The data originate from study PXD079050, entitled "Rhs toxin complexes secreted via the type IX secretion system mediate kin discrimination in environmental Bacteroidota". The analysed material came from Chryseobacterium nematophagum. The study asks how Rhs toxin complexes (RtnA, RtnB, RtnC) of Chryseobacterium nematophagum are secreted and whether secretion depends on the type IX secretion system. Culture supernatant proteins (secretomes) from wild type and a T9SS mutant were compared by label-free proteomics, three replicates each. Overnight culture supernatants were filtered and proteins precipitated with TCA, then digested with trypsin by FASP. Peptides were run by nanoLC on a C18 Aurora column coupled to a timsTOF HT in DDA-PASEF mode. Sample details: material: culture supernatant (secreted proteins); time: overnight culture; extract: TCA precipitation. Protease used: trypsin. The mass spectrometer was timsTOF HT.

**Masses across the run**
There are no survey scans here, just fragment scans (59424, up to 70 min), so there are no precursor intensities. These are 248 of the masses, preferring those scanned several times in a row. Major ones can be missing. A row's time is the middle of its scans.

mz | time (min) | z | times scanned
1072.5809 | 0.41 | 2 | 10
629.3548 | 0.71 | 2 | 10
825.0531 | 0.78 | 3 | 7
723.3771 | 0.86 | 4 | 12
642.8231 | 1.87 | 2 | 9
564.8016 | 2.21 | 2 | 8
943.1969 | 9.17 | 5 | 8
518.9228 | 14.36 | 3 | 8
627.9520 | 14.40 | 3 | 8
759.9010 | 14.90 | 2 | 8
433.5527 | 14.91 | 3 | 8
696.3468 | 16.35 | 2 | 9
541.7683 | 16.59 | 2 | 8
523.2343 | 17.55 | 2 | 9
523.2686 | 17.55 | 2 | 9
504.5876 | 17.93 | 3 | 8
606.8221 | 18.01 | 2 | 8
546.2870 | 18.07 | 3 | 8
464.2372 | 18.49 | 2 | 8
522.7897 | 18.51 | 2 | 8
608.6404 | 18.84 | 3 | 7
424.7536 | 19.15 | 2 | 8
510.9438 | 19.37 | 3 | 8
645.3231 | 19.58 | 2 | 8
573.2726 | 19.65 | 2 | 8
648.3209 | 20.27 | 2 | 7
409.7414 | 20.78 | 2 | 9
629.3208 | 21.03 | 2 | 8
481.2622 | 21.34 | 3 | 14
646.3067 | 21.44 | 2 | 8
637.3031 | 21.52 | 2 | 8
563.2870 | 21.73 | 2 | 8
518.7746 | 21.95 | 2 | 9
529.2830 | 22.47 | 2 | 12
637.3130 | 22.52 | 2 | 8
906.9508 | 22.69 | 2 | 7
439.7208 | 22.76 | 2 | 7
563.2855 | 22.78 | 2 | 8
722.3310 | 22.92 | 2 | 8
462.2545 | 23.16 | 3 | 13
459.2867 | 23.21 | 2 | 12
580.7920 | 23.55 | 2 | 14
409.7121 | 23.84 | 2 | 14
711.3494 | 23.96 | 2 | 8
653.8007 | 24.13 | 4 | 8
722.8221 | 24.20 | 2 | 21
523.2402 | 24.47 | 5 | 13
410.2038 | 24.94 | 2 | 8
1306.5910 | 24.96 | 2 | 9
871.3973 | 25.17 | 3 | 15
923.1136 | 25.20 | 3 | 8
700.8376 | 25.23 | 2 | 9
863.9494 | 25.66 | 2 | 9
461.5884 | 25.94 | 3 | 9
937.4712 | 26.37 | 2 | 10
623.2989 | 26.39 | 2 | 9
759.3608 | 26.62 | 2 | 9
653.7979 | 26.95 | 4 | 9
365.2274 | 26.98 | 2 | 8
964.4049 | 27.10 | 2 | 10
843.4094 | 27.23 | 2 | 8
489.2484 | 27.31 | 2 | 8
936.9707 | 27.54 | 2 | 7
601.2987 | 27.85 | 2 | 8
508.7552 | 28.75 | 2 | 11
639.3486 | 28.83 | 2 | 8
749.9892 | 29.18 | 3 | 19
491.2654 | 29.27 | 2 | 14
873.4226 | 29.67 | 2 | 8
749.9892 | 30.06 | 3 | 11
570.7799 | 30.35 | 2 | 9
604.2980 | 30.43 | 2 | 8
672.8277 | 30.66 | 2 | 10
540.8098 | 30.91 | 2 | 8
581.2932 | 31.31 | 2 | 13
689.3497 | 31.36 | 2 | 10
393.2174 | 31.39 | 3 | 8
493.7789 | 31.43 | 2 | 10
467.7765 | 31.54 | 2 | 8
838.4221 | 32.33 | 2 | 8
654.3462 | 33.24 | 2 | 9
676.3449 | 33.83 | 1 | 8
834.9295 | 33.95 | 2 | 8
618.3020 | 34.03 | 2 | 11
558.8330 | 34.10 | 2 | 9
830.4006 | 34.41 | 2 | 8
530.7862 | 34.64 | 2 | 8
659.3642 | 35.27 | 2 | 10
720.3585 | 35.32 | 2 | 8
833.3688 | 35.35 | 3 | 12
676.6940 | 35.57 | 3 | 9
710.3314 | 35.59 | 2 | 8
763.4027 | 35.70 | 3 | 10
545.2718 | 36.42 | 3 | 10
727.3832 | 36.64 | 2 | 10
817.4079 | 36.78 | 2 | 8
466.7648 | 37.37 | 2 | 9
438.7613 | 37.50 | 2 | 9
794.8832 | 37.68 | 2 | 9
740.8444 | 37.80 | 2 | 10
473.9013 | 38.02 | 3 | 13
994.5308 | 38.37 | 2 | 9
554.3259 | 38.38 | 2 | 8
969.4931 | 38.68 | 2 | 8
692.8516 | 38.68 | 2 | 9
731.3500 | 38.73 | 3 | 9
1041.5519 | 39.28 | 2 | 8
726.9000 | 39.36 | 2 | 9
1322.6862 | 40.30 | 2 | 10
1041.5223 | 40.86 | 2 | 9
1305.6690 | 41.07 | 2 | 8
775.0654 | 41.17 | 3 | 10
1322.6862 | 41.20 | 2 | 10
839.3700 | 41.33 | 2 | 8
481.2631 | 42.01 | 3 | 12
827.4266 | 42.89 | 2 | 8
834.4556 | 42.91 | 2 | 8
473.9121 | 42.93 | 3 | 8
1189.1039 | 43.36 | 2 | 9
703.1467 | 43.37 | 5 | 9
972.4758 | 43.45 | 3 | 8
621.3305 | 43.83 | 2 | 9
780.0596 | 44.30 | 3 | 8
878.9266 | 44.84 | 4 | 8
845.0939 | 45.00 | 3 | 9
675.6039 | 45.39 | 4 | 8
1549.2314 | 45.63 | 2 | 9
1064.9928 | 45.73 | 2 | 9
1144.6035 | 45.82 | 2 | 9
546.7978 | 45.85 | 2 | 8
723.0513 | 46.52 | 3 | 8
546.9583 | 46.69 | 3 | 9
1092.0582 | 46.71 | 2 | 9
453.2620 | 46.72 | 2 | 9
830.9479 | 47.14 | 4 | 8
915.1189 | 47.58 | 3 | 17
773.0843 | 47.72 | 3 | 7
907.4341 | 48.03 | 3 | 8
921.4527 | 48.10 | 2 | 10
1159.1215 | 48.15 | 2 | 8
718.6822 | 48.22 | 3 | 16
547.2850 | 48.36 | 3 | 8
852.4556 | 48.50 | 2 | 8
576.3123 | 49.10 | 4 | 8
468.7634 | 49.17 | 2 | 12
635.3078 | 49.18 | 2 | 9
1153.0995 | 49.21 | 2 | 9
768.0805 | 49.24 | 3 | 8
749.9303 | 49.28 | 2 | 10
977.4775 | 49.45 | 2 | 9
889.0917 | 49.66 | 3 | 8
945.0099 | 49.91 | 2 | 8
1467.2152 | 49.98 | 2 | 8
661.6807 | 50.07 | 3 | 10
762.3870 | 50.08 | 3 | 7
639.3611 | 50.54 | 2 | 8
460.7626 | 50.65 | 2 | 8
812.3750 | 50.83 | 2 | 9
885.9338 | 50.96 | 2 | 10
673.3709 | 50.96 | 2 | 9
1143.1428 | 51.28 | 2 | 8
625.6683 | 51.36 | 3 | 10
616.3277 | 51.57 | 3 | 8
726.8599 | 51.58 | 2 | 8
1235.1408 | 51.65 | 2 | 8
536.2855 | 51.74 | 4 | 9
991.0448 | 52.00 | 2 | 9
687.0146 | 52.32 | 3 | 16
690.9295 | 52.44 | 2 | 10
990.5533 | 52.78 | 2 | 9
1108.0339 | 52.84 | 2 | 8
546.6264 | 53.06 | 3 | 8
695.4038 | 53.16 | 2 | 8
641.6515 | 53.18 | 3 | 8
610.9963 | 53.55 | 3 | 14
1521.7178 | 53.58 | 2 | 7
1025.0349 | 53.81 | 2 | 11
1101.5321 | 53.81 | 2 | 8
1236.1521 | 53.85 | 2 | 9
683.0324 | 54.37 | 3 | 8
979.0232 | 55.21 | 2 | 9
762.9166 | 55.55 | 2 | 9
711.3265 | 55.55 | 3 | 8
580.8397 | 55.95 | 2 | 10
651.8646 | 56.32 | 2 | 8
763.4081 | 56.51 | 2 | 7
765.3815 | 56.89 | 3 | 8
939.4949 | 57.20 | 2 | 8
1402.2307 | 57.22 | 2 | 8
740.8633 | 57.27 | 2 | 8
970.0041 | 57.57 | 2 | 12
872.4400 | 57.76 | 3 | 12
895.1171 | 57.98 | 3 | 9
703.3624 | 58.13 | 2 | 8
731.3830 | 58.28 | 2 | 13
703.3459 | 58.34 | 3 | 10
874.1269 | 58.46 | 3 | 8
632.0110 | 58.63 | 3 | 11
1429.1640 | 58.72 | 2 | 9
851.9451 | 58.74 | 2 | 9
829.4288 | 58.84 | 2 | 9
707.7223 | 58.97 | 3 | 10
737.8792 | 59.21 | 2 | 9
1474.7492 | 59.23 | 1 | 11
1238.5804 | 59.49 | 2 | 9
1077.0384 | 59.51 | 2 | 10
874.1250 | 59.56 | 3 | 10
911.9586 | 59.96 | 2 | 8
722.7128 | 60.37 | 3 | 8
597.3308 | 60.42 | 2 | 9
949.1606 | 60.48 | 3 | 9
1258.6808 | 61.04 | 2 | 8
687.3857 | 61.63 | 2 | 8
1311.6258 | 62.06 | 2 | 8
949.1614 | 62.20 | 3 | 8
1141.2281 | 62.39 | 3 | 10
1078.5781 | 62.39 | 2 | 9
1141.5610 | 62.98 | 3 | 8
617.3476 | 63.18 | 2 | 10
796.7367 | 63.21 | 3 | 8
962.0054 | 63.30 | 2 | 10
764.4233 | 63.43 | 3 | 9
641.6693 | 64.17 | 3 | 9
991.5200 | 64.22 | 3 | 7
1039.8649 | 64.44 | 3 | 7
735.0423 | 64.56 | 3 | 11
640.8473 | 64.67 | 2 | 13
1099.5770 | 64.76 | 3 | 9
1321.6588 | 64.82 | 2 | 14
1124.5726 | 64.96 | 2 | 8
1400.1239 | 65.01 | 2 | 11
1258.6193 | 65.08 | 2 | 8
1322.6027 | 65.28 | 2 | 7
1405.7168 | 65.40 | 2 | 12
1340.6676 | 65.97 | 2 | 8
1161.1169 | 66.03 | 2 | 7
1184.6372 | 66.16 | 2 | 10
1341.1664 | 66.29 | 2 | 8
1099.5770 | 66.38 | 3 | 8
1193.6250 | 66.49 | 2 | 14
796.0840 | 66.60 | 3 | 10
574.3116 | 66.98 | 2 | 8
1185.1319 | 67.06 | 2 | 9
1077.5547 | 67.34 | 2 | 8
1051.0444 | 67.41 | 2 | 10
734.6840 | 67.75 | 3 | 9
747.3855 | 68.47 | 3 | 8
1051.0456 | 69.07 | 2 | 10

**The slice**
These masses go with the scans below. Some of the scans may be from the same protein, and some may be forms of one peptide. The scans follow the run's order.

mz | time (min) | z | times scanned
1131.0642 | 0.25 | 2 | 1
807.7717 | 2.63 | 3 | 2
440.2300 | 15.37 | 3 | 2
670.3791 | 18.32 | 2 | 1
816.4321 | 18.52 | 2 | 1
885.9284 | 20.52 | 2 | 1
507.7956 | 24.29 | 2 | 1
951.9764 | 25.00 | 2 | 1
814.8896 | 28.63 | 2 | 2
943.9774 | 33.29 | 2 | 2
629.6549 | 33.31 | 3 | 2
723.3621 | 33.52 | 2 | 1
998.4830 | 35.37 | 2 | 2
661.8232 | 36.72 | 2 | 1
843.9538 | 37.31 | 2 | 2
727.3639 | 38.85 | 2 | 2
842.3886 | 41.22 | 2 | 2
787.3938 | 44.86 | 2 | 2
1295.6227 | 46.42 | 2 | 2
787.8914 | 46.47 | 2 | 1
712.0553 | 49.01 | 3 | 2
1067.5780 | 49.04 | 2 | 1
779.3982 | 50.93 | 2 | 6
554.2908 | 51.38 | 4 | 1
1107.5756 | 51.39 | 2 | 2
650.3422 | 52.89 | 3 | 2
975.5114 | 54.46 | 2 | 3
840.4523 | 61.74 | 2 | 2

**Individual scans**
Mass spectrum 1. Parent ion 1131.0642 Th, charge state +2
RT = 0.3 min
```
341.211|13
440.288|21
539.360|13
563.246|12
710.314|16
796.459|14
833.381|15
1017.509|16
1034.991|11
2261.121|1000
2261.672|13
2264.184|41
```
Top candidate: NILVVGAEVHSFGLDFSDEGR
Probability correct: 0.90
Source protein: Beta-ketoacyl-[acyl-carrier-protein] synthase III (fabH, A0A3M7L9Y4)
Fragment matches: 440.288 = b(4) | 539.360 = b(5) | 563.246 = y(5) | 710.314 = y(6) | 796.459 = b(8) | 833.381 = y(15)²⁺ | 1017.509 = y(19)²⁺ | 2261.121 = p

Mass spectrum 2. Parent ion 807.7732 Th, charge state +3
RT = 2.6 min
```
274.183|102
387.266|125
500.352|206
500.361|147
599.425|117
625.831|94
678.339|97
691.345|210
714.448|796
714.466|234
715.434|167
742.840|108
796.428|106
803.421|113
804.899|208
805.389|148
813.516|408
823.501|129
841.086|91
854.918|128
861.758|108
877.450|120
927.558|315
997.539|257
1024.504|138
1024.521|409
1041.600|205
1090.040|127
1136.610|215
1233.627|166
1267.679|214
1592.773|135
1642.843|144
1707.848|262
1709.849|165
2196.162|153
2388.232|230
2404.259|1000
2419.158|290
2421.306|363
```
Top candidate: VAQNHVIDFINENNVDVLLVR
Probability correct: 0.99
Source protein: 3-phosphoglycerate dehydrogenase (D1631_10110, A0A3M7TH80)
Fragment matches: 274.183 = y(2) | 387.266 = y(3) | 500.352 = y(4) | 599.425 = y(5) | 714.448 = y(6) | 804.899 = b(14)²⁺ | 813.516 = y(7) | 877.450 = b(8) | 927.558 = y(8) | 1024.521 = b(9) | 1041.600 = y(9) | 1233.627 = b(11)-H2O | 1267.679 = y(11)-NH3 | 1642.843 = y(14)-NH3 | 1707.848 = b(15)

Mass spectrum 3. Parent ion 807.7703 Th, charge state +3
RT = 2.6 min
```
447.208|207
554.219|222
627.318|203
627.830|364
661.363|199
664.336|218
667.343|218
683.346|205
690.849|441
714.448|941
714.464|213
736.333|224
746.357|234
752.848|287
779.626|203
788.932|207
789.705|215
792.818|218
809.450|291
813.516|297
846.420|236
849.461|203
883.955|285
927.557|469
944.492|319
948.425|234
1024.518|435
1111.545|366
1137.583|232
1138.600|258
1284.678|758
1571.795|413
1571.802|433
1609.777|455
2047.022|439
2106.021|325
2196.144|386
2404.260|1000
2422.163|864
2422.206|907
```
The same precursor as scan 2 and at about the same time. Shared peaks include scan 2's b(9), y(6), y(7) and y(8).
Top candidate: VAQNHVIDFINENNVDVLLVR
Probability correct: 0.90
Source protein: 3-phosphoglycerate dehydrogenase (D1631_10110, A0A3M7TH80)
Fragment matches: 690.849 = b(12)²⁺ | 714.448 = y(6) | 813.516 = y(7) | 927.557 = y(8) | 1024.518 = b(9) | 1284.678 = y(11)

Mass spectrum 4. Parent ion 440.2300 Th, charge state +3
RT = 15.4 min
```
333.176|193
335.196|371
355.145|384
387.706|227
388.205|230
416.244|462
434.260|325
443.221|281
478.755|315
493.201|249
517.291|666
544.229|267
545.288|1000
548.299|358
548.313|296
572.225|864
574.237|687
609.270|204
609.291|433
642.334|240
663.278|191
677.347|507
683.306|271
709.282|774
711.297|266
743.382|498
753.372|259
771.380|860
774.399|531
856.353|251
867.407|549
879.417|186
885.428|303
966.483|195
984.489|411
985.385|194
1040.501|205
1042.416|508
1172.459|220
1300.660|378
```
Top candidate: MRKEPENVTSK
Probability correct: 0.99
Source protein: Beta-ketoacyl-[acyl-carrier-protein] synthase III (fabH, A0A3M7L9Y4)
Fragment matches: 335.196 = y(3) | 387.706 = y(7)²⁺ | 416.244 = b(3) | 434.260 = y(4) | 443.221 = b(7)²⁺ | 517.291 = a(4) | 545.288 = b(4) | 548.299 = y(5) | 642.334 = b(5) | 677.347 = y(6) | 743.382 = a(6) | 753.372 = b(6)-H2O | 771.380 = b(6) | 774.399 = y(7) | 867.407 = b(7)-H2O | 885.428 = b(7) | 966.483 = b(8)-H2O | 984.489 = b(8)

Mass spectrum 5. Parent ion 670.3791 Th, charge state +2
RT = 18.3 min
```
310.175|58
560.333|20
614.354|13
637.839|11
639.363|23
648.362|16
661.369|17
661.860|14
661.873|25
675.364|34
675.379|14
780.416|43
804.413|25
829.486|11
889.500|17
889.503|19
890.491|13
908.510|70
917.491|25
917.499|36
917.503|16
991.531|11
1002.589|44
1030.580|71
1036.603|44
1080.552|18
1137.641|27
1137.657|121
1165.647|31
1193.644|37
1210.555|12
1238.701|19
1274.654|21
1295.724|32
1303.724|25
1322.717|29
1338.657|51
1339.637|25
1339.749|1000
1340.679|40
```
Top candidate: TTTKKDEIIYK
Probability correct: 0.99
Source protein: Uncharacterized protein (D1632_04070, A0A3M7LF25)
Fragment matches: 310.175 = y(2) | 560.333 = b(5) | 648.362 = y(5)-NH3 | 661.369 = p-H2O²⁺ | 661.860 = p-NH3²⁺ | 661.873 = p-H2O²⁺ 13C | 675.364 = b(6) | 780.416 = y(6) | 804.413 = b(7) | 889.500 = a(8) | 890.491 = y(7)-H2O | 908.510 = y(7) | 917.491 = b(8) | 1002.589 = a(9) | 1030.580 = b(9) | 1036.603 = y(8) | 1137.657 = y(9) | 1165.647 = a(10) | 1193.644 = b(10) | 1238.701 = y(10) | 1339.749 = p

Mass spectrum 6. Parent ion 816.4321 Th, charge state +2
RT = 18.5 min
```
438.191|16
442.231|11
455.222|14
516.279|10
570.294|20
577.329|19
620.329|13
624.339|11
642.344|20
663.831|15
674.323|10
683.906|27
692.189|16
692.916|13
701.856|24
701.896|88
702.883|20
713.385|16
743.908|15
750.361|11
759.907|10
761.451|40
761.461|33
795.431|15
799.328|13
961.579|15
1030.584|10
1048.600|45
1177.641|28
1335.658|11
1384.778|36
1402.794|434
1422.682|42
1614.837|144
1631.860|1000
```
Top candidate: NDPKESTVAITSNKK
Probability correct: 0.90
Source protein: Uncharacterized protein (D1632_04070, A0A3M7LF25)
Fragment matches: 438.191 = b(4)-NH3 | 442.231 = int. PKES | 455.222 = b(4) | 577.329 = y(5) | 642.344 = int. PKESTV | 701.896 = y(13)²⁺ | 761.451 = y(7) | 961.579 = y(9) | 1030.584 = y(10)-H2O | 1048.600 = y(10) | 1177.641 = y(11) | 1384.778 = y(13)-H2O | 1402.794 = y(13) | 1631.860 = p

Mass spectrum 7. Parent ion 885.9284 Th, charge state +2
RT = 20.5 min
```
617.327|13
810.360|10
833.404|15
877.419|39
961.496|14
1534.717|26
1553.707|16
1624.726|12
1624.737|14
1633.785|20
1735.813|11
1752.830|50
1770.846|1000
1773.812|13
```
Top candidate: unknown

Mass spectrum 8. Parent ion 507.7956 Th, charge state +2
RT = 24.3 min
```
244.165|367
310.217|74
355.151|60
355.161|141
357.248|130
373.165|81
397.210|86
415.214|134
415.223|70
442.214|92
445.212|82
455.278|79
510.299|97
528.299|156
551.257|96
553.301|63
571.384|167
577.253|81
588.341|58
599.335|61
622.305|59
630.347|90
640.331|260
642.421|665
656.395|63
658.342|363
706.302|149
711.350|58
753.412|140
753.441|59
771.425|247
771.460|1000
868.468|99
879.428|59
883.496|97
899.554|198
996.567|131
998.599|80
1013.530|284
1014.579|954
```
Top candidate: DKEATILPK
Probability correct: 0.99
Source protein: Uncharacterized protein (D1631_16090, A0A3M7TLR5)
Fragment matches: 244.165 = y(2) | 355.161 = b(3)-H2O | 357.248 = y(3) | 373.165 = b(3) | 571.384 = y(5) | 630.347 = a(6) | 640.331 = b(6)-H2O | 642.421 = y(6) | 658.342 = b(6) | 753.412 = b(7)-H2O | 753.441 = y(7)-H2O | 771.425 = b(7) | 771.460 = y(7) | 868.468 = b(8) | 899.554 = y(8) | 1014.579 = p

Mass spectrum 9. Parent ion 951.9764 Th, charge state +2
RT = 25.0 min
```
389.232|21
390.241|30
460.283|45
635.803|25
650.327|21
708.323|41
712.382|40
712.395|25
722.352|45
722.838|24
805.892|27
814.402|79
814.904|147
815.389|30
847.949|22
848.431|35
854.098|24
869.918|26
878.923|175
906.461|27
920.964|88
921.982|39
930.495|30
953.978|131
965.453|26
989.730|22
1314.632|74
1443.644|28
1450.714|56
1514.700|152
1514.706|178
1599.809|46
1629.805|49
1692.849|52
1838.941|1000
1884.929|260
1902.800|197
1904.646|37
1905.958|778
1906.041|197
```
Top candidate: HAVTRFPETM(ox)QEALEK
Probability correct: 0.90
Source protein: Beta-ketoacyl-[acyl-carrier-protein] synthase III (fabH, A0A3M7L9Y4)
Fragment matches: 389.232 = y(3) | 460.283 = y(4) | 712.395 = b(6) | 722.352 = b(12)²⁺ | 805.892 = b(14)-NH3²⁺ | 814.402 = b(14)²⁺ | 814.904 = b(14)²⁺ 13C | 869.918 = b(15)-H2O²⁺ | 878.923 = b(15)²⁺ | 965.453 = y(8) | 1314.632 = b(11) | 1443.644 = b(12) | 1450.714 = b(13)-CH4SO | 1514.706 = b(13) | 1692.849 = b(15)-CH4SO

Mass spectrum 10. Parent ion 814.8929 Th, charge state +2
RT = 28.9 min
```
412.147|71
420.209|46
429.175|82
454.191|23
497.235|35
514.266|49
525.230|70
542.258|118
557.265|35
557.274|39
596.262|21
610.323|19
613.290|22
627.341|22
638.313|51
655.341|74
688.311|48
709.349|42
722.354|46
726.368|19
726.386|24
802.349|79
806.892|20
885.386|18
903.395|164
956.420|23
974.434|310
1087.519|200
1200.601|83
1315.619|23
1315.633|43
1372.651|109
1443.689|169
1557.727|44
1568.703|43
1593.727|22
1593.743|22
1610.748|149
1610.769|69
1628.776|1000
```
Top candidate: ANAGDILATNMHSEGK
Probability correct: 0.99
Source protein: Beta-ketoacyl-[acyl-carrier-protein] synthase III (fabH, A0A3M7L9Y4)
Fragment matches: 412.147 = b(5)-NH3 | 420.209 = y(4) | 429.175 = b(5) | 525.230 = b(6)-NH3 | 542.258 = b(6) | 557.265 = y(5) | 638.313 = b(7)-NH3 | 655.341 = b(7) | 688.311 = y(6) | 709.349 = b(8)-NH3 | 722.354 = y(14)²⁺ | 726.386 = b(8) | 802.349 = y(7) | 885.386 = y(8)-H2O | 903.395 = y(8) | 956.420 = y(9)-H2O | 974.434 = y(9) | 1087.519 = y(10) | 1200.601 = y(11) | 1315.633 = y(12) | 1372.651 = y(13) | 1443.689 = y(14) | 1557.727 = y(15) | 1628.776 = p

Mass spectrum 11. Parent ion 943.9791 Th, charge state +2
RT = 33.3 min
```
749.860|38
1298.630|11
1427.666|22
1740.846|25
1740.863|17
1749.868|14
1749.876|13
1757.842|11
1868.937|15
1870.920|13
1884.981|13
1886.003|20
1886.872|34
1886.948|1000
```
Top candidate: HAVTRFPETMQEALEK
Probability correct: 0.90
Source protein: Beta-ketoacyl-[acyl-carrier-protein] synthase III (fabH, A0A3M7L9Y4)
Fragment matches: 749.860 = b(13)²⁺ | 1298.630 = b(11) | 1427.666 = b(12) | 1740.846 = b(15) | 1749.876 = y(15) | 1886.948 = p

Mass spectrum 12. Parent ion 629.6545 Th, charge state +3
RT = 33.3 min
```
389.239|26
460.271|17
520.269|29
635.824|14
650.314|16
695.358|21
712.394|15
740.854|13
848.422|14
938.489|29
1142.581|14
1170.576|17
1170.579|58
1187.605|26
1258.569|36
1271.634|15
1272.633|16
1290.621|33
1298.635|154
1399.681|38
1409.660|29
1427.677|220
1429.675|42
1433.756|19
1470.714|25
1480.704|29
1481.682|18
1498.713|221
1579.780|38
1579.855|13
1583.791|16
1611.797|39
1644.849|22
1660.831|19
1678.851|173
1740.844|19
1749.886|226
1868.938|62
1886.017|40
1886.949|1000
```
Same neutral mass as scan 11, in a different charge state and at about the same time. Recurring here: that scan's b(11), b(12), b(15) and y(15).
Top candidate: HAVTRFPETMQEALEK
Probability correct: 0.99
Source protein: Beta-ketoacyl-[acyl-carrier-protein] synthase III (fabH, A0A3M7L9Y4)
Fragment matches: 389.239 = y(3) | 520.269 = b(9)²⁺ | 695.358 = b(6)-NH3 | 712.394 = b(6) | 740.854 = b(13)-H2O²⁺ | 848.422 = y(7) | 938.489 = b(8) | 1142.581 = a(10) | 1170.576 = b(10) | 1298.635 = b(11) | 1399.681 = a(12) | 1409.660 = b(12)-H2O | 1427.677 = b(12) | 1470.714 = a(13) | 1480.704 = b(13)-H2O | 1481.682 = b(13)-NH3 | 1498.713 = b(13) | 1579.780 = y(13) | 1611.797 = b(14) | 1660.831 = y(14)-H2O | 1678.851 = y(14) | 1740.844 = b(15) | 1749.886 = y(15) | 1886.949 = p

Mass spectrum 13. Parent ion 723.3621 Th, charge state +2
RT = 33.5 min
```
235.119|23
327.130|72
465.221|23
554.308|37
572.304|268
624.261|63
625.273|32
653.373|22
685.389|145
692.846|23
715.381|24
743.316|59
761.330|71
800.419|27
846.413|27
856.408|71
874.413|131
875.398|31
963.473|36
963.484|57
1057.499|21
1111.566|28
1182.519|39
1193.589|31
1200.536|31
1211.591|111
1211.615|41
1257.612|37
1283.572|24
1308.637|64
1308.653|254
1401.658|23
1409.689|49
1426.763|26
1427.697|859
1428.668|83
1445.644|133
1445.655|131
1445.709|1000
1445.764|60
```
Top candidate: HPTFYDIPNDVK
Probability correct: 0.99
Source protein: 1,2-phenylacetyl-CoA epoxidase subunit B (D1631_00805, A0A3M7TC76)
Fragment matches: 235.119 = b(2) | 327.130 = int. PND | 465.221 = b(4)-H2O | 572.304 = y(5) | 685.389 = y(6) | 743.316 = b(6)-H2O | 761.330 = b(6) | 800.419 = y(7) | 846.413 = a(7) | 856.408 = b(7)-H2O | 874.413 = b(7) | 963.473 = y(8) | 1182.519 = b(10)-H2O | 1193.589 = y(10)-H2O | 1200.536 = b(10) | 1211.591 = y(10) | 1308.653 = y(11) | 1445.709 = p

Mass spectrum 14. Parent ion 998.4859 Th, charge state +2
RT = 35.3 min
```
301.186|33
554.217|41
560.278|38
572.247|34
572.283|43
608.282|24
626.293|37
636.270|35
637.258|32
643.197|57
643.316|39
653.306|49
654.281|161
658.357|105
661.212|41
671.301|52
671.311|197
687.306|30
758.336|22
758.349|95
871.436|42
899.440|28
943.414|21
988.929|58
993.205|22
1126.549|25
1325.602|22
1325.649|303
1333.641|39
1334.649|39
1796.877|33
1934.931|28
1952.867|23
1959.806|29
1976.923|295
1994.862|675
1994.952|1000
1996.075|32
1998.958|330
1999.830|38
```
Top candidate: AQSNNGVPTQQIADYYAR
Probability correct: 0.90
Source protein: 12-oxophytodienoate reductase (D1632_08470, A0A3M7LA77)
Fragment matches: 572.247 = b(6) | 572.283 = y(4) | 643.316 = a(7) | 653.306 = b(7)-H2O | 654.281 = b(7)-NH3 | 671.311 = b(7) | 687.306 = y(5) | 758.349 = y(6) | 871.436 = y(7) | 1325.649 = y(11) | 1796.877 = y(16)

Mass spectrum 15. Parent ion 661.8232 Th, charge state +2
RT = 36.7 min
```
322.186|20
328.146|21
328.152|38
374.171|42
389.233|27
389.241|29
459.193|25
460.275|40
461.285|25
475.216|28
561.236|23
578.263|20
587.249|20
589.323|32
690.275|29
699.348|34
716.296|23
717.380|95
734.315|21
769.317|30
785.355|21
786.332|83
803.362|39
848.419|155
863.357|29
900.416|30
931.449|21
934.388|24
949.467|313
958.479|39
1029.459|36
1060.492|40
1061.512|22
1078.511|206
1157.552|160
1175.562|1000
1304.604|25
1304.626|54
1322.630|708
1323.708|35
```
Relative to scan 12, this peptide measures about 564.31 Da lighter. The peaks in common include scan 12's y(3) and y(7). Shifted by that mass: scan 12's b(8) to 374.171 (b(3) here), b(11) to 734.315 (b(6) here), b(12) to 863.357 (b(7) here), b(13) to 934.388 (b(8) here).
Top candidate: FPETMQEALEK
Probability correct: 0.99
Source protein: Beta-ketoacyl-[acyl-carrier-protein] synthase III (fabH, A0A3M7L9Y4)
Fragment matches: 328.152 = int. PET | 374.171 = b(3) | 389.241 = y(3) | 459.193 = int. PETM | 460.275 = y(4) | 475.216 = b(4) | 587.249 = int. PETMQ | 589.323 = y(5) | 716.296 = b(6)-H2O | 717.380 = y(6) | 734.315 = b(6) | 848.419 = y(7) | 863.357 = b(7) | 931.449 = y(8)-H2O | 934.388 = b(8) | 949.467 = y(8) | 1029.459 = b(9)-H2O | 1060.492 = y(9)-H2O | 1078.511 = y(9) | 1157.552 = y(10)-H2O | 1175.562 = y(10) | 1322.630 = p

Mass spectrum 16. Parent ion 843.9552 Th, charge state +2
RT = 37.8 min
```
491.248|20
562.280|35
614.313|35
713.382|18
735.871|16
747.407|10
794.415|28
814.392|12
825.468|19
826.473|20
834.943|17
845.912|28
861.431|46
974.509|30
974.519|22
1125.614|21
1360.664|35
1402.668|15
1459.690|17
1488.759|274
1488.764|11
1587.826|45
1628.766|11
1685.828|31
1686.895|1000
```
Top candidate: unidentified

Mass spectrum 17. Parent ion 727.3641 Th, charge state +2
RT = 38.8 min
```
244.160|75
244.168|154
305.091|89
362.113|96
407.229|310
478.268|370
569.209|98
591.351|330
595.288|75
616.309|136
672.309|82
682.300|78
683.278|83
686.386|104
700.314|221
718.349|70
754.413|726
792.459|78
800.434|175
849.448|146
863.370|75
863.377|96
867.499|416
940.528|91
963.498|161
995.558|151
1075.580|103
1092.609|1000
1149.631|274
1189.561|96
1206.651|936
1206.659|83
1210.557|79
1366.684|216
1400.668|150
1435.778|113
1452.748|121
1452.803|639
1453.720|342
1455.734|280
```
Top candidate: SC(cam)GGPQLYIAYPK
Probability correct: 0.99
Source protein: Uncharacterized protein (D1631_16090, A0A3M7TLR5)
Fragment matches: 244.168 = y(2) | 305.091 = b(3) | 362.113 = b(4) | 407.229 = y(3) | 478.268 = y(4) | 569.209 = b(6)-H2O | 591.351 = y(5) | 682.300 = b(7)-H2O | 683.278 = b(7)-NH3 | 686.386 = int. PQLYIA | 700.314 = b(7) | 718.349 = p-H2O²⁺ | 754.413 = y(6) | 863.370 = b(8) | 867.499 = y(7) | 995.558 = y(8) | 1075.580 = y(9)-NH3 | 1092.609 = y(9) | 1149.631 = y(10) | 1206.651 = y(11) | 1210.557 = b(11) | 1366.684 = y(12) | 1453.720 = p

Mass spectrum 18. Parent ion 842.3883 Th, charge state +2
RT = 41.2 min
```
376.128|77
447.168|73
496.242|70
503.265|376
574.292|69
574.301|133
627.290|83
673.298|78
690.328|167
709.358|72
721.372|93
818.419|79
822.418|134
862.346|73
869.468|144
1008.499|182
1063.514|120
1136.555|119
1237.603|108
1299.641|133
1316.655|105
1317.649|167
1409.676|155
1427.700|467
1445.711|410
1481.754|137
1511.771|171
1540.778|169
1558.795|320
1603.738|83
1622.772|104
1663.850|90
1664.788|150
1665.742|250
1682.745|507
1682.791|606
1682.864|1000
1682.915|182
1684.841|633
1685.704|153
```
Top candidate: C(cam)TNATQWTFAPMGAK
Probability correct: 0.99
Source protein: Uncharacterized protein (D1631_16090, A0A3M7TLR5)
Fragment matches: 376.128 = b(3) | 447.168 = b(4) | 496.242 = y(9)-NH3²⁺ | 503.265 = y(5) | 574.301 = y(6) | 721.372 = y(7) | 822.418 = y(8) | 862.346 = b(7) | 1008.499 = y(9) | 1136.555 = y(10) | 1237.603 = y(11)

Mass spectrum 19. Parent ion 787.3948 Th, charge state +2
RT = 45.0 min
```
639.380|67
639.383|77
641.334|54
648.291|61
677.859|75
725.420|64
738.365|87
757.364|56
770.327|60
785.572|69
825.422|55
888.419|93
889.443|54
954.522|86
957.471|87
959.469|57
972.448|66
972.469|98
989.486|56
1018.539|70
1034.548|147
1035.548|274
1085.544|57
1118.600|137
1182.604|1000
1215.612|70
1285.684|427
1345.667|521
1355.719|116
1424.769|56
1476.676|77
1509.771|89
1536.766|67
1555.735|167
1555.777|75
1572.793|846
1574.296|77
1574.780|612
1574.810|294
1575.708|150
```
Top candidate: EVYPIM(ox)NGNFVFK
Probability correct: 0.90
Source protein: Beta-ketoacyl-[acyl-carrier-protein] synthase III (fabH, A0A3M7L9Y4)
Fragment matches: 825.422 = y(7) | 972.469 = y(8) | 1085.544 = y(9) | 1118.600 = y(10)-CH4SO | 1182.604 = y(10) | 1345.667 = y(11)

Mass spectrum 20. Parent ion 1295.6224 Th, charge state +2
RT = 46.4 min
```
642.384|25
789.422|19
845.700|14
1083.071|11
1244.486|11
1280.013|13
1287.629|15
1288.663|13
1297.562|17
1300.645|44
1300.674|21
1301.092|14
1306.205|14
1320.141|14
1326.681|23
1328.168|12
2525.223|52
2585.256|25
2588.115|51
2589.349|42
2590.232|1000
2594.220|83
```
Top candidate: TFNDKYDIVSDC(cam)IMVM(ox)PPTSIK
Probability correct: 0.55
Source protein: Uncharacterized protein (D1631_16090, A0A3M7TLR5), if the peptide is right
Fragment matches: 642.384 = y(6) | 789.422 = y(7) | 2590.232 = p

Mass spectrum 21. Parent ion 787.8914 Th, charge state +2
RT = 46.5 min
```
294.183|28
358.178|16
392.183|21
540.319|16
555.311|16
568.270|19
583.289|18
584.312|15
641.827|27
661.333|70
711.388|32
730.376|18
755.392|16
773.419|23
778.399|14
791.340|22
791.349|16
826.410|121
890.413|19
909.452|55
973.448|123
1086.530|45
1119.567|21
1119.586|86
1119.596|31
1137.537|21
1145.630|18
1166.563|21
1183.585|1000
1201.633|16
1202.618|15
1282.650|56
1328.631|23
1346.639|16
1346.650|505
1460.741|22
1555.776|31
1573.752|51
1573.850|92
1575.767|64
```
Relative to scan 19, the neutral mass is about 0.99 Da heavier. Moved by the same mass: that scan's y(7) to 826.410, y(8) to 973.448, y(9) to 1086.530, y(10) to 1183.585, y(11) to 1346.650.
Top candidate: EVYPIM(ox)N(deam)GNFVFK
Probability correct: 0.98
Source protein: Beta-ketoacyl-[acyl-carrier-protein] synthase III (fabH, A0A3M7L9Y4)
Fragment matches: 294.183 = y(2) | 358.178 = int. PIM(ox) | 392.183 = b(3) | 540.319 = y(4) | 584.312 = b(5)-H2O | 711.388 = y(6) | 826.410 = y(7) | 909.452 = y(8)-CH4SO | 973.448 = y(8) | 1086.530 = y(9) | 1119.586 = y(10)-CH4SO | 1166.563 = y(10)-NH3 | 1183.585 = y(10) | 1282.650 = y(11)-CH4SO | 1346.650 = y(11)

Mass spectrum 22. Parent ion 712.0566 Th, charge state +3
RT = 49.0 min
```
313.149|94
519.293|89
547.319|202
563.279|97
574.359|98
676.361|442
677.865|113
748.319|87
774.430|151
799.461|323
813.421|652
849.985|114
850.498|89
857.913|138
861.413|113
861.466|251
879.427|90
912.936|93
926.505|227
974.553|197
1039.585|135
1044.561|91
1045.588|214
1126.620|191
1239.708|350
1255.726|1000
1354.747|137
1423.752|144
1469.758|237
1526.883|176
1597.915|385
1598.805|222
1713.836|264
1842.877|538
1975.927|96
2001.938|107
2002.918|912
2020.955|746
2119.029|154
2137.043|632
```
Top candidate: YGNTTAASIPIALSEAIEKGK
Probability correct: 0.90
Source protein: Beta-ketoacyl-[acyl-carrier-protein] synthase III (fabH, A0A3M7L9Y4)
Fragment matches: 574.359 = y(5) | 748.319 = b(8)-H2O | 774.430 = y(7) | 799.461 = y(16)²⁺ | 849.985 = y(17)²⁺ | 861.413 = b(9)-H2O | 861.466 = y(8) | 879.427 = b(9) | 974.553 = y(9) | 1045.588 = y(10) | 1255.726 = y(12) | 1526.883 = y(15) | 1597.915 = y(16)

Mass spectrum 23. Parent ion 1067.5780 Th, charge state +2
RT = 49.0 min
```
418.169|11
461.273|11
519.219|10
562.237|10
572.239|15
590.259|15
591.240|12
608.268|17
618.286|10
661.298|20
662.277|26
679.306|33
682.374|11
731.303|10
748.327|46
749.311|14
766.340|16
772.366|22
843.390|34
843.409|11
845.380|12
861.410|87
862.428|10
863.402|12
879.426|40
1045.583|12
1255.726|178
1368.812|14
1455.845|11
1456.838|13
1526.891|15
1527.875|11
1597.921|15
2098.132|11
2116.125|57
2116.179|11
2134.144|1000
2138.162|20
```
The same neutral mass as scan 22, in a different charge state and at about the same time. Recurring here: scan 22's b(9), y(10), y(12), y(15) and y(16).
Top candidate: YGNTTAASIPIALSEAIEKGK
Probability correct: 0.90
Source protein: Beta-ketoacyl-[acyl-carrier-protein] synthase III (fabH, A0A3M7L9Y4)
Fragment matches: 418.169 = b(4)-H2O | 461.273 = y(4) | 519.219 = b(5)-H2O | 590.259 = b(6)-H2O | 591.240 = b(6)-NH3 | 608.268 = b(6) | 661.298 = b(7)-H2O | 662.277 = b(7)-NH3 | 679.306 = b(7) | 748.327 = b(8)-H2O | 749.311 = b(8)-NH3 | 766.340 = b(8) | 861.410 = b(9)-H2O | 879.426 = b(9) | 1045.583 = y(10) | 1255.726 = y(12) | 1368.812 = y(13) | 1455.845 = y(14) | 1456.838 = y(14) 13C | 1526.891 = y(15) | 1597.921 = y(16) | 2134.144 = p

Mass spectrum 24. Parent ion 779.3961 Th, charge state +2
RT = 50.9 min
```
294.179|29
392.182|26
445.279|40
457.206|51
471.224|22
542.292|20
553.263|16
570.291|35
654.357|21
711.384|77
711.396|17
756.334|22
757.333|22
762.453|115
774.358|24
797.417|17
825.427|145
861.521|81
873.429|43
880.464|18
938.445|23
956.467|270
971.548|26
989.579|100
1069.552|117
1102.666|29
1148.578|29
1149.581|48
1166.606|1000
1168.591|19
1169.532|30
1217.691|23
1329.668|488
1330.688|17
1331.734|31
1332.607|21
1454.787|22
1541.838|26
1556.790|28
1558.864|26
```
Relative to scan 19, this peptide measures about 16.00 Da lighter. Recurring here: scan 19's y(7). Moved by the same mass: scan 19's y(8) to 956.467, y(9) to 1069.552, y(10) to 1166.606, y(11) to 1329.668.
Top candidate: EVYPIMNGNFVFK
Probability correct: 0.99
Source protein: Beta-ketoacyl-[acyl-carrier-protein] synthase III (fabH, A0A3M7L9Y4)
Fragment matches: 294.179 = y(2) | 392.182 = b(3) | 471.224 = b(4)-H2O | 654.357 = y(5) | 711.384 = y(6) | 825.427 = y(7) | 956.467 = y(8) | 1069.552 = y(9) | 1149.581 = y(10)-NH3 | 1166.606 = y(10) | 1329.668 = y(11)
Likely interfering peptide: NLNDIQVGFIALNK (2+), giving 445.279 = y(4) | 457.206 = b(4) | 570.291 = b(5) | 762.453 = y(7) | 797.417 = b(7) | 861.521 = y(8) | 989.579 = y(9) | 1102.666 = y(10) | 1217.691 = y(11) | 1331.734 = y(12)

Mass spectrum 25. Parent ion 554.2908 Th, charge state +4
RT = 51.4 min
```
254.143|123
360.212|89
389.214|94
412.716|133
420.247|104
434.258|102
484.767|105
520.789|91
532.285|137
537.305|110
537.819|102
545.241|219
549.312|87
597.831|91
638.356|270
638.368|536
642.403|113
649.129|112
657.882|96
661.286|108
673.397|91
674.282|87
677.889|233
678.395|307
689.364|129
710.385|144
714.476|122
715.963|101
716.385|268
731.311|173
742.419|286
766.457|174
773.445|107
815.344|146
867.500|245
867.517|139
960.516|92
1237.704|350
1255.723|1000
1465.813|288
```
Top candidate: ANLDMWEVFIQTKPGLSHK
Probability correct: 0.90
Source protein: 1,2-phenylacetyl-CoA epoxidase subunit B (D1631_00805, A0A3M7TC76)
Fragment matches: 434.258 = y(8)²⁺ | 545.241 = b(5) | 638.368 = y(6) | 677.889 = y(12)²⁺ | 678.395 = y(12)²⁺ 13C | 731.311 = b(6) | 742.419 = y(13)²⁺ | 766.457 = y(7) | 867.500 = y(8) | 1237.704 = y(11)-H2O | 1255.723 = y(11) | 1465.813 = y(13)-H2O

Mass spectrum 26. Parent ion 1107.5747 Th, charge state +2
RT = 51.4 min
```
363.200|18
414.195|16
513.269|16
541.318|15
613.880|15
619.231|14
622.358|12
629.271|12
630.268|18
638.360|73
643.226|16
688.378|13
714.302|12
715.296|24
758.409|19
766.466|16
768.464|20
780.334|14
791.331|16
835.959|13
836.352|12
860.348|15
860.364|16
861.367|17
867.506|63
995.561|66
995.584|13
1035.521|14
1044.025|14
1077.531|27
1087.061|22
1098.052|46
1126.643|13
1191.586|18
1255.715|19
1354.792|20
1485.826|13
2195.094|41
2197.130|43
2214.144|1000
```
Same neutral mass as scan 25, in a different charge state and at about the same time. The peaks in common include that scan's y(6), y(7), y(8) and y(11).
Top candidate: ANLDMWEVFIQTKPGLSHK
Probability correct: 0.90
Source protein: 1,2-phenylacetyl-CoA epoxidase subunit B (D1631_00805, A0A3M7TC76)
Fragment matches: 414.195 = b(4) | 541.318 = y(5) | 638.360 = y(6) | 714.302 = b(6)-NH3 | 766.466 = y(7) | 860.364 = b(7) | 861.367 = b(7) 13C | 867.506 = y(8) | 995.561 = y(9) | 1255.715 = y(11) | 1354.792 = y(12) | 2214.144 = p

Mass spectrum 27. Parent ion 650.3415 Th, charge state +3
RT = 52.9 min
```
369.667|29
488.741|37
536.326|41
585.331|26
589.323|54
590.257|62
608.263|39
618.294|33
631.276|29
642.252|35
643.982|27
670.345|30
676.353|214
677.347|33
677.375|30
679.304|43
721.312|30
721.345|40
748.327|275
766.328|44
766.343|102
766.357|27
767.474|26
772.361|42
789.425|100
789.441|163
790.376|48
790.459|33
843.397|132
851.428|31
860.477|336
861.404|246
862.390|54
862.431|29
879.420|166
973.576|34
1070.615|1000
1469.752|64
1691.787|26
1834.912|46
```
Against scan 23, the neutral mass is about 185.14 Da lighter. The peaks in common include scan 23's b(6), b(7), b(8) and b(9).
Top candidate: YGNTTAASIPIALSEAIEK
Probability correct: 0.90
Source protein: Beta-ketoacyl-[acyl-carrier-protein] synthase III (fabH, A0A3M7L9Y4)
Fragment matches: 589.323 = y(5) | 590.257 = b(6)-H2O | 608.263 = b(6) | 676.353 = y(6) | 679.304 = b(7) | 748.327 = b(8)-H2O | 766.343 = b(8) | 789.441 = y(7) | 851.428 = a(9) | 860.477 = y(8) | 861.404 = b(9)-H2O | 862.390 = b(9)-NH3 | 879.420 = b(9) | 1070.615 = y(10)

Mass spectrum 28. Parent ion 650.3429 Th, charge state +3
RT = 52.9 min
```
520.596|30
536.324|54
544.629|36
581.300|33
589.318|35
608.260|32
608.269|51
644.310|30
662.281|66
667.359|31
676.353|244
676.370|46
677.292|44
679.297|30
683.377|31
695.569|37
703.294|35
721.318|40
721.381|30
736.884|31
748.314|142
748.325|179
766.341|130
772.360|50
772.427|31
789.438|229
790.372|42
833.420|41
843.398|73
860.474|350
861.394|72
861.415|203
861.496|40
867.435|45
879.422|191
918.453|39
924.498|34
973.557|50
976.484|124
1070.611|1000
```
The same precursor as scan 27 and at about the same time. Recurring here: that scan's b(6), b(8), b(9), y(5), y(6), y(7), y(8) and y(10).
Top candidate: YGNTTAASIPIALSEAIEK
Probability correct: 0.99
Source protein: Beta-ketoacyl-[acyl-carrier-protein] synthase III (fabH, A0A3M7L9Y4)
Fragment matches: 589.318 = y(5) | 608.269 = b(6) | 662.281 = b(7)-NH3 | 676.353 = y(6) | 748.325 = b(8)-H2O | 766.341 = b(8) | 789.438 = y(7) | 860.474 = y(8) | 861.415 = b(9)-H2O | 879.422 = b(9) | 973.557 = y(9) | 976.484 = b(10) | 1070.611 = y(10)

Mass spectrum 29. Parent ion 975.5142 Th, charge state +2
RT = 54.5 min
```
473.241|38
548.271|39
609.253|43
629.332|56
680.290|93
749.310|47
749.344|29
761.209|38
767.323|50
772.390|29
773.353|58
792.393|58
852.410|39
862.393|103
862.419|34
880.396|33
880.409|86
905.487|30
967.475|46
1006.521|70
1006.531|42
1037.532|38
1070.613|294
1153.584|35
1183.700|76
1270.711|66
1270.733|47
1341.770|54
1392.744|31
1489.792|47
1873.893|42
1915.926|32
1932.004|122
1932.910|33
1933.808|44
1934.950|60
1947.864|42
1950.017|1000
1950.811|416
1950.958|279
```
Top candidate: YGN(deam)TTAASIPIALSEAIEK
Probability correct: 0.55
Source protein: Beta-ketoacyl-[acyl-carrier-protein] synthase III (fabH, A0A3M7L9Y4), if the peptide is right
Fragment matches: 609.253 = b(6) | 680.290 = b(7) | 749.310 = b(8)-H2O | 767.323 = b(8) | 852.410 = a(9) | 862.393 = b(9)-H2O | 880.409 = b(9) | 1070.613 = y(10) | 1183.700 = y(11) | 1270.733 = y(12) | 1341.770 = y(13) | 1950.017 = p

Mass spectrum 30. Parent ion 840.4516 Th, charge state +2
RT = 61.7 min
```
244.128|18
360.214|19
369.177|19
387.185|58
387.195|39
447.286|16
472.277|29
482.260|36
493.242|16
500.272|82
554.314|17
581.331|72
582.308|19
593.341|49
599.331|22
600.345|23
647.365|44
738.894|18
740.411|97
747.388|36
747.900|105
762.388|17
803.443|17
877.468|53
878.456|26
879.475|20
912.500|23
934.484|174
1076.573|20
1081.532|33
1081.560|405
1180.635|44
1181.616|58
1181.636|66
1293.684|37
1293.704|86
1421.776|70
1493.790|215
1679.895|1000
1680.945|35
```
Top candidate: SVAELVFGHFFSLAR
Probability correct: 0.99
Source protein: 3-phosphoglycerate dehydrogenase (D1631_10110, A0A3M7TH80)
Fragment matches: 369.177 = b(4)-H2O | 387.185 = b(4) | 472.277 = a(5) | 482.260 = b(5)-H2O | 500.272 = b(5) | 581.331 = b(6)-H2O | 582.308 = y(10)-NH3²⁺ | 593.341 = y(5) | 599.331 = b(6) | 647.365 = y(11)²⁺ | 738.894 = y(13)-NH3²⁺ | 740.411 = y(6) | 747.388 = y(13)²⁺ | 803.443 = b(8) | 877.468 = y(7) | 934.484 = y(8) | 1081.560 = y(9) | 1180.635 = y(10) | 1293.704 = y(11) | 1493.790 = y(13) | 1679.895 = p

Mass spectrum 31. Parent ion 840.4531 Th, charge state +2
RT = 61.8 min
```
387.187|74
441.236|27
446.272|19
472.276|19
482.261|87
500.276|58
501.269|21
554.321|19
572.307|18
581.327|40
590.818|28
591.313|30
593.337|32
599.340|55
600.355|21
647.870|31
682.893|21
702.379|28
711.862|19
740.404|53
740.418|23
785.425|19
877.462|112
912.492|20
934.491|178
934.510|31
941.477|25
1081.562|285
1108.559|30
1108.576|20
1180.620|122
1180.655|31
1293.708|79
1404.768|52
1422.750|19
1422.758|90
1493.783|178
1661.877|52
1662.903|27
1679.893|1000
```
Same precursor as scan 30 and at about the same time. Shared peaks include that scan's y(5), y(6), y(7), y(8), y(9), y(10), y(11) and y(13).
Top candidate: SVAELVFGHFFSLAR
Probability correct: 0.99
Source protein: 3-phosphoglycerate dehydrogenase (D1631_10110, A0A3M7TH80)
Fragment matches: 387.187 = b(4) | 446.272 = y(4) | 472.276 = a(5) | 482.261 = b(5)-H2O | 500.276 = b(5) | 581.327 = b(6)-H2O | 590.818 = y(10)²⁺ | 593.337 = y(5) | 599.340 = b(6) | 740.404 = y(6) | 785.425 = b(8)-H2O | 877.462 = y(7) | 934.491 = y(8) | 1081.562 = y(9) | 1180.620 = y(10) | 1293.708 = y(11) | 1404.768 = y(12)-H2O | 1422.750 = y(12) | 1493.783 = y(13) | 1679.893 = p

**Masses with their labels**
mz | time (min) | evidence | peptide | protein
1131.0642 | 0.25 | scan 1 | NILVVGAEVHSFGLDFSDEGR | fabH
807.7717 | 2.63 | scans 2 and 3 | VAQNHVIDFINENNVDVLLVR | 3-phosphoglycerate dehydrogenase (A0A3M7TH80)
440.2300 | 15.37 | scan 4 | MRKEPENVTSK | fabH
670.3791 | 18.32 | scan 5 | TTTKKDEIIYK | Uncharacterized protein (A0A3M7LF25)
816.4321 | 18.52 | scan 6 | NDPKESTVAITSNKK | Uncharacterized protein (A0A3M7LF25)
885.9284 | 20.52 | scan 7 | unassigned | -
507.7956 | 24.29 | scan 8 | DKEATILPK | Uncharacterized protein (A0A3M7TLR5)
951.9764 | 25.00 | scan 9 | HAVTRFPETM(ox)QEALEK | fabH
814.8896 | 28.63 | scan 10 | ANAGDILATNMHSEGK | fabH
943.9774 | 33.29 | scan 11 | HAVTRFPETMQEALEK | fabH
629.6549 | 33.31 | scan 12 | HAVTRFPETMQEALEK | fabH
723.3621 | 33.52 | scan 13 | HPTFYDIPNDVK | 1,2-phenylacetyl-CoA epoxidase subunit B (A0A3M7TC76)
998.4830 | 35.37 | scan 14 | AQSNNGVPTQQIADYYAR | 12-oxophytodienoate reductase (A0A3M7LA77)
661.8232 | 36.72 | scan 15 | FPETMQEALEK | fabH
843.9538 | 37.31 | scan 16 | unassigned | -
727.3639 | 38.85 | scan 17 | SC(cam)GGPQLYIAYPK | Uncharacterized protein (A0A3M7TLR5)
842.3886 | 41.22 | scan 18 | C(cam)TNATQWTFAPMGAK | Uncharacterized protein (A0A3M7TLR5)
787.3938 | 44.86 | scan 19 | EVYPIM(ox)NGNFVFK | fabH
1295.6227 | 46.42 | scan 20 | TFNDKYDIVSDC(cam)IMVM(ox)PPTSIK (uncertain) | Uncharacterized protein (A0A3M7TLR5), if the peptide is right
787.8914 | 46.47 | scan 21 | EVYPIM(ox)N(deam)GNFVFK | fabH
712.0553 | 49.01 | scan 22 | YGNTTAASIPIALSEAIEKGK | fabH
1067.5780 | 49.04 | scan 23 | YGNTTAASIPIALSEAIEKGK | fabH
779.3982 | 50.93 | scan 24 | EVYPIMNGNFVFK | fabH
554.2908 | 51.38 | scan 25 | ANLDMWEVFIQTKPGLSHK | 1,2-phenylacetyl-CoA epoxidase subunit B (A0A3M7TC76)
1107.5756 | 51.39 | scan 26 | ANLDMWEVFIQTKPGLSHK | 1,2-phenylacetyl-CoA epoxidase subunit B (A0A3M7TC76)
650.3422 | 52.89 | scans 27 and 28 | YGNTTAASIPIALSEAIEK | fabH
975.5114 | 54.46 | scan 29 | YGN(deam)TTAASIPIALSEAIEK (uncertain) | fabH, if the peptide is right
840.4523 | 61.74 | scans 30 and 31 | SVAELVFGHFFSLAR | 3-phosphoglycerate dehydrogenase (A0A3M7TH80)

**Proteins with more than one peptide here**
- Scans 1, 4, 9, 10, 11, 12, 15, 19, 21, 22, 23, 24, 27 and 28: 8 peptides of Beta-ketoacyl-[acyl-carrier-protein] synthase III (fabH, A0A3M7L9Y4). These scans cover residues 138-158, 179-194, 214-253 and 295-315 of its 340 residues. Scan 29 may belong here too.
- Scans 2, 3, 30 and 31: 2 peptides of 3-phosphoglycerate dehydrogenase (D1631_10110, A0A3M7TH80). These scans cover residues 29-49 and 100-114 of its 321 residues.
- Scans 5 and 6: 2 peptides of Uncharacterized protein (D1632_04070, A0A3M7LF25). These scans cover residues 81-95 and 102-112 of its 141 residues.
- Scans 8, 17 and 18: 3 peptides of Uncharacterized protein (D1631_16090, A0A3M7TLR5). These scans cover residues 68-104 of its 146 residues. Scan 20 may belong here too.
- Scans 13, 25 and 26: 2 peptides of 1,2-phenylacetyl-CoA epoxidase subunit B (D1631_00805, A0A3M7TC76). These scans cover residues 2-20 and 80-91 of its 93 residues.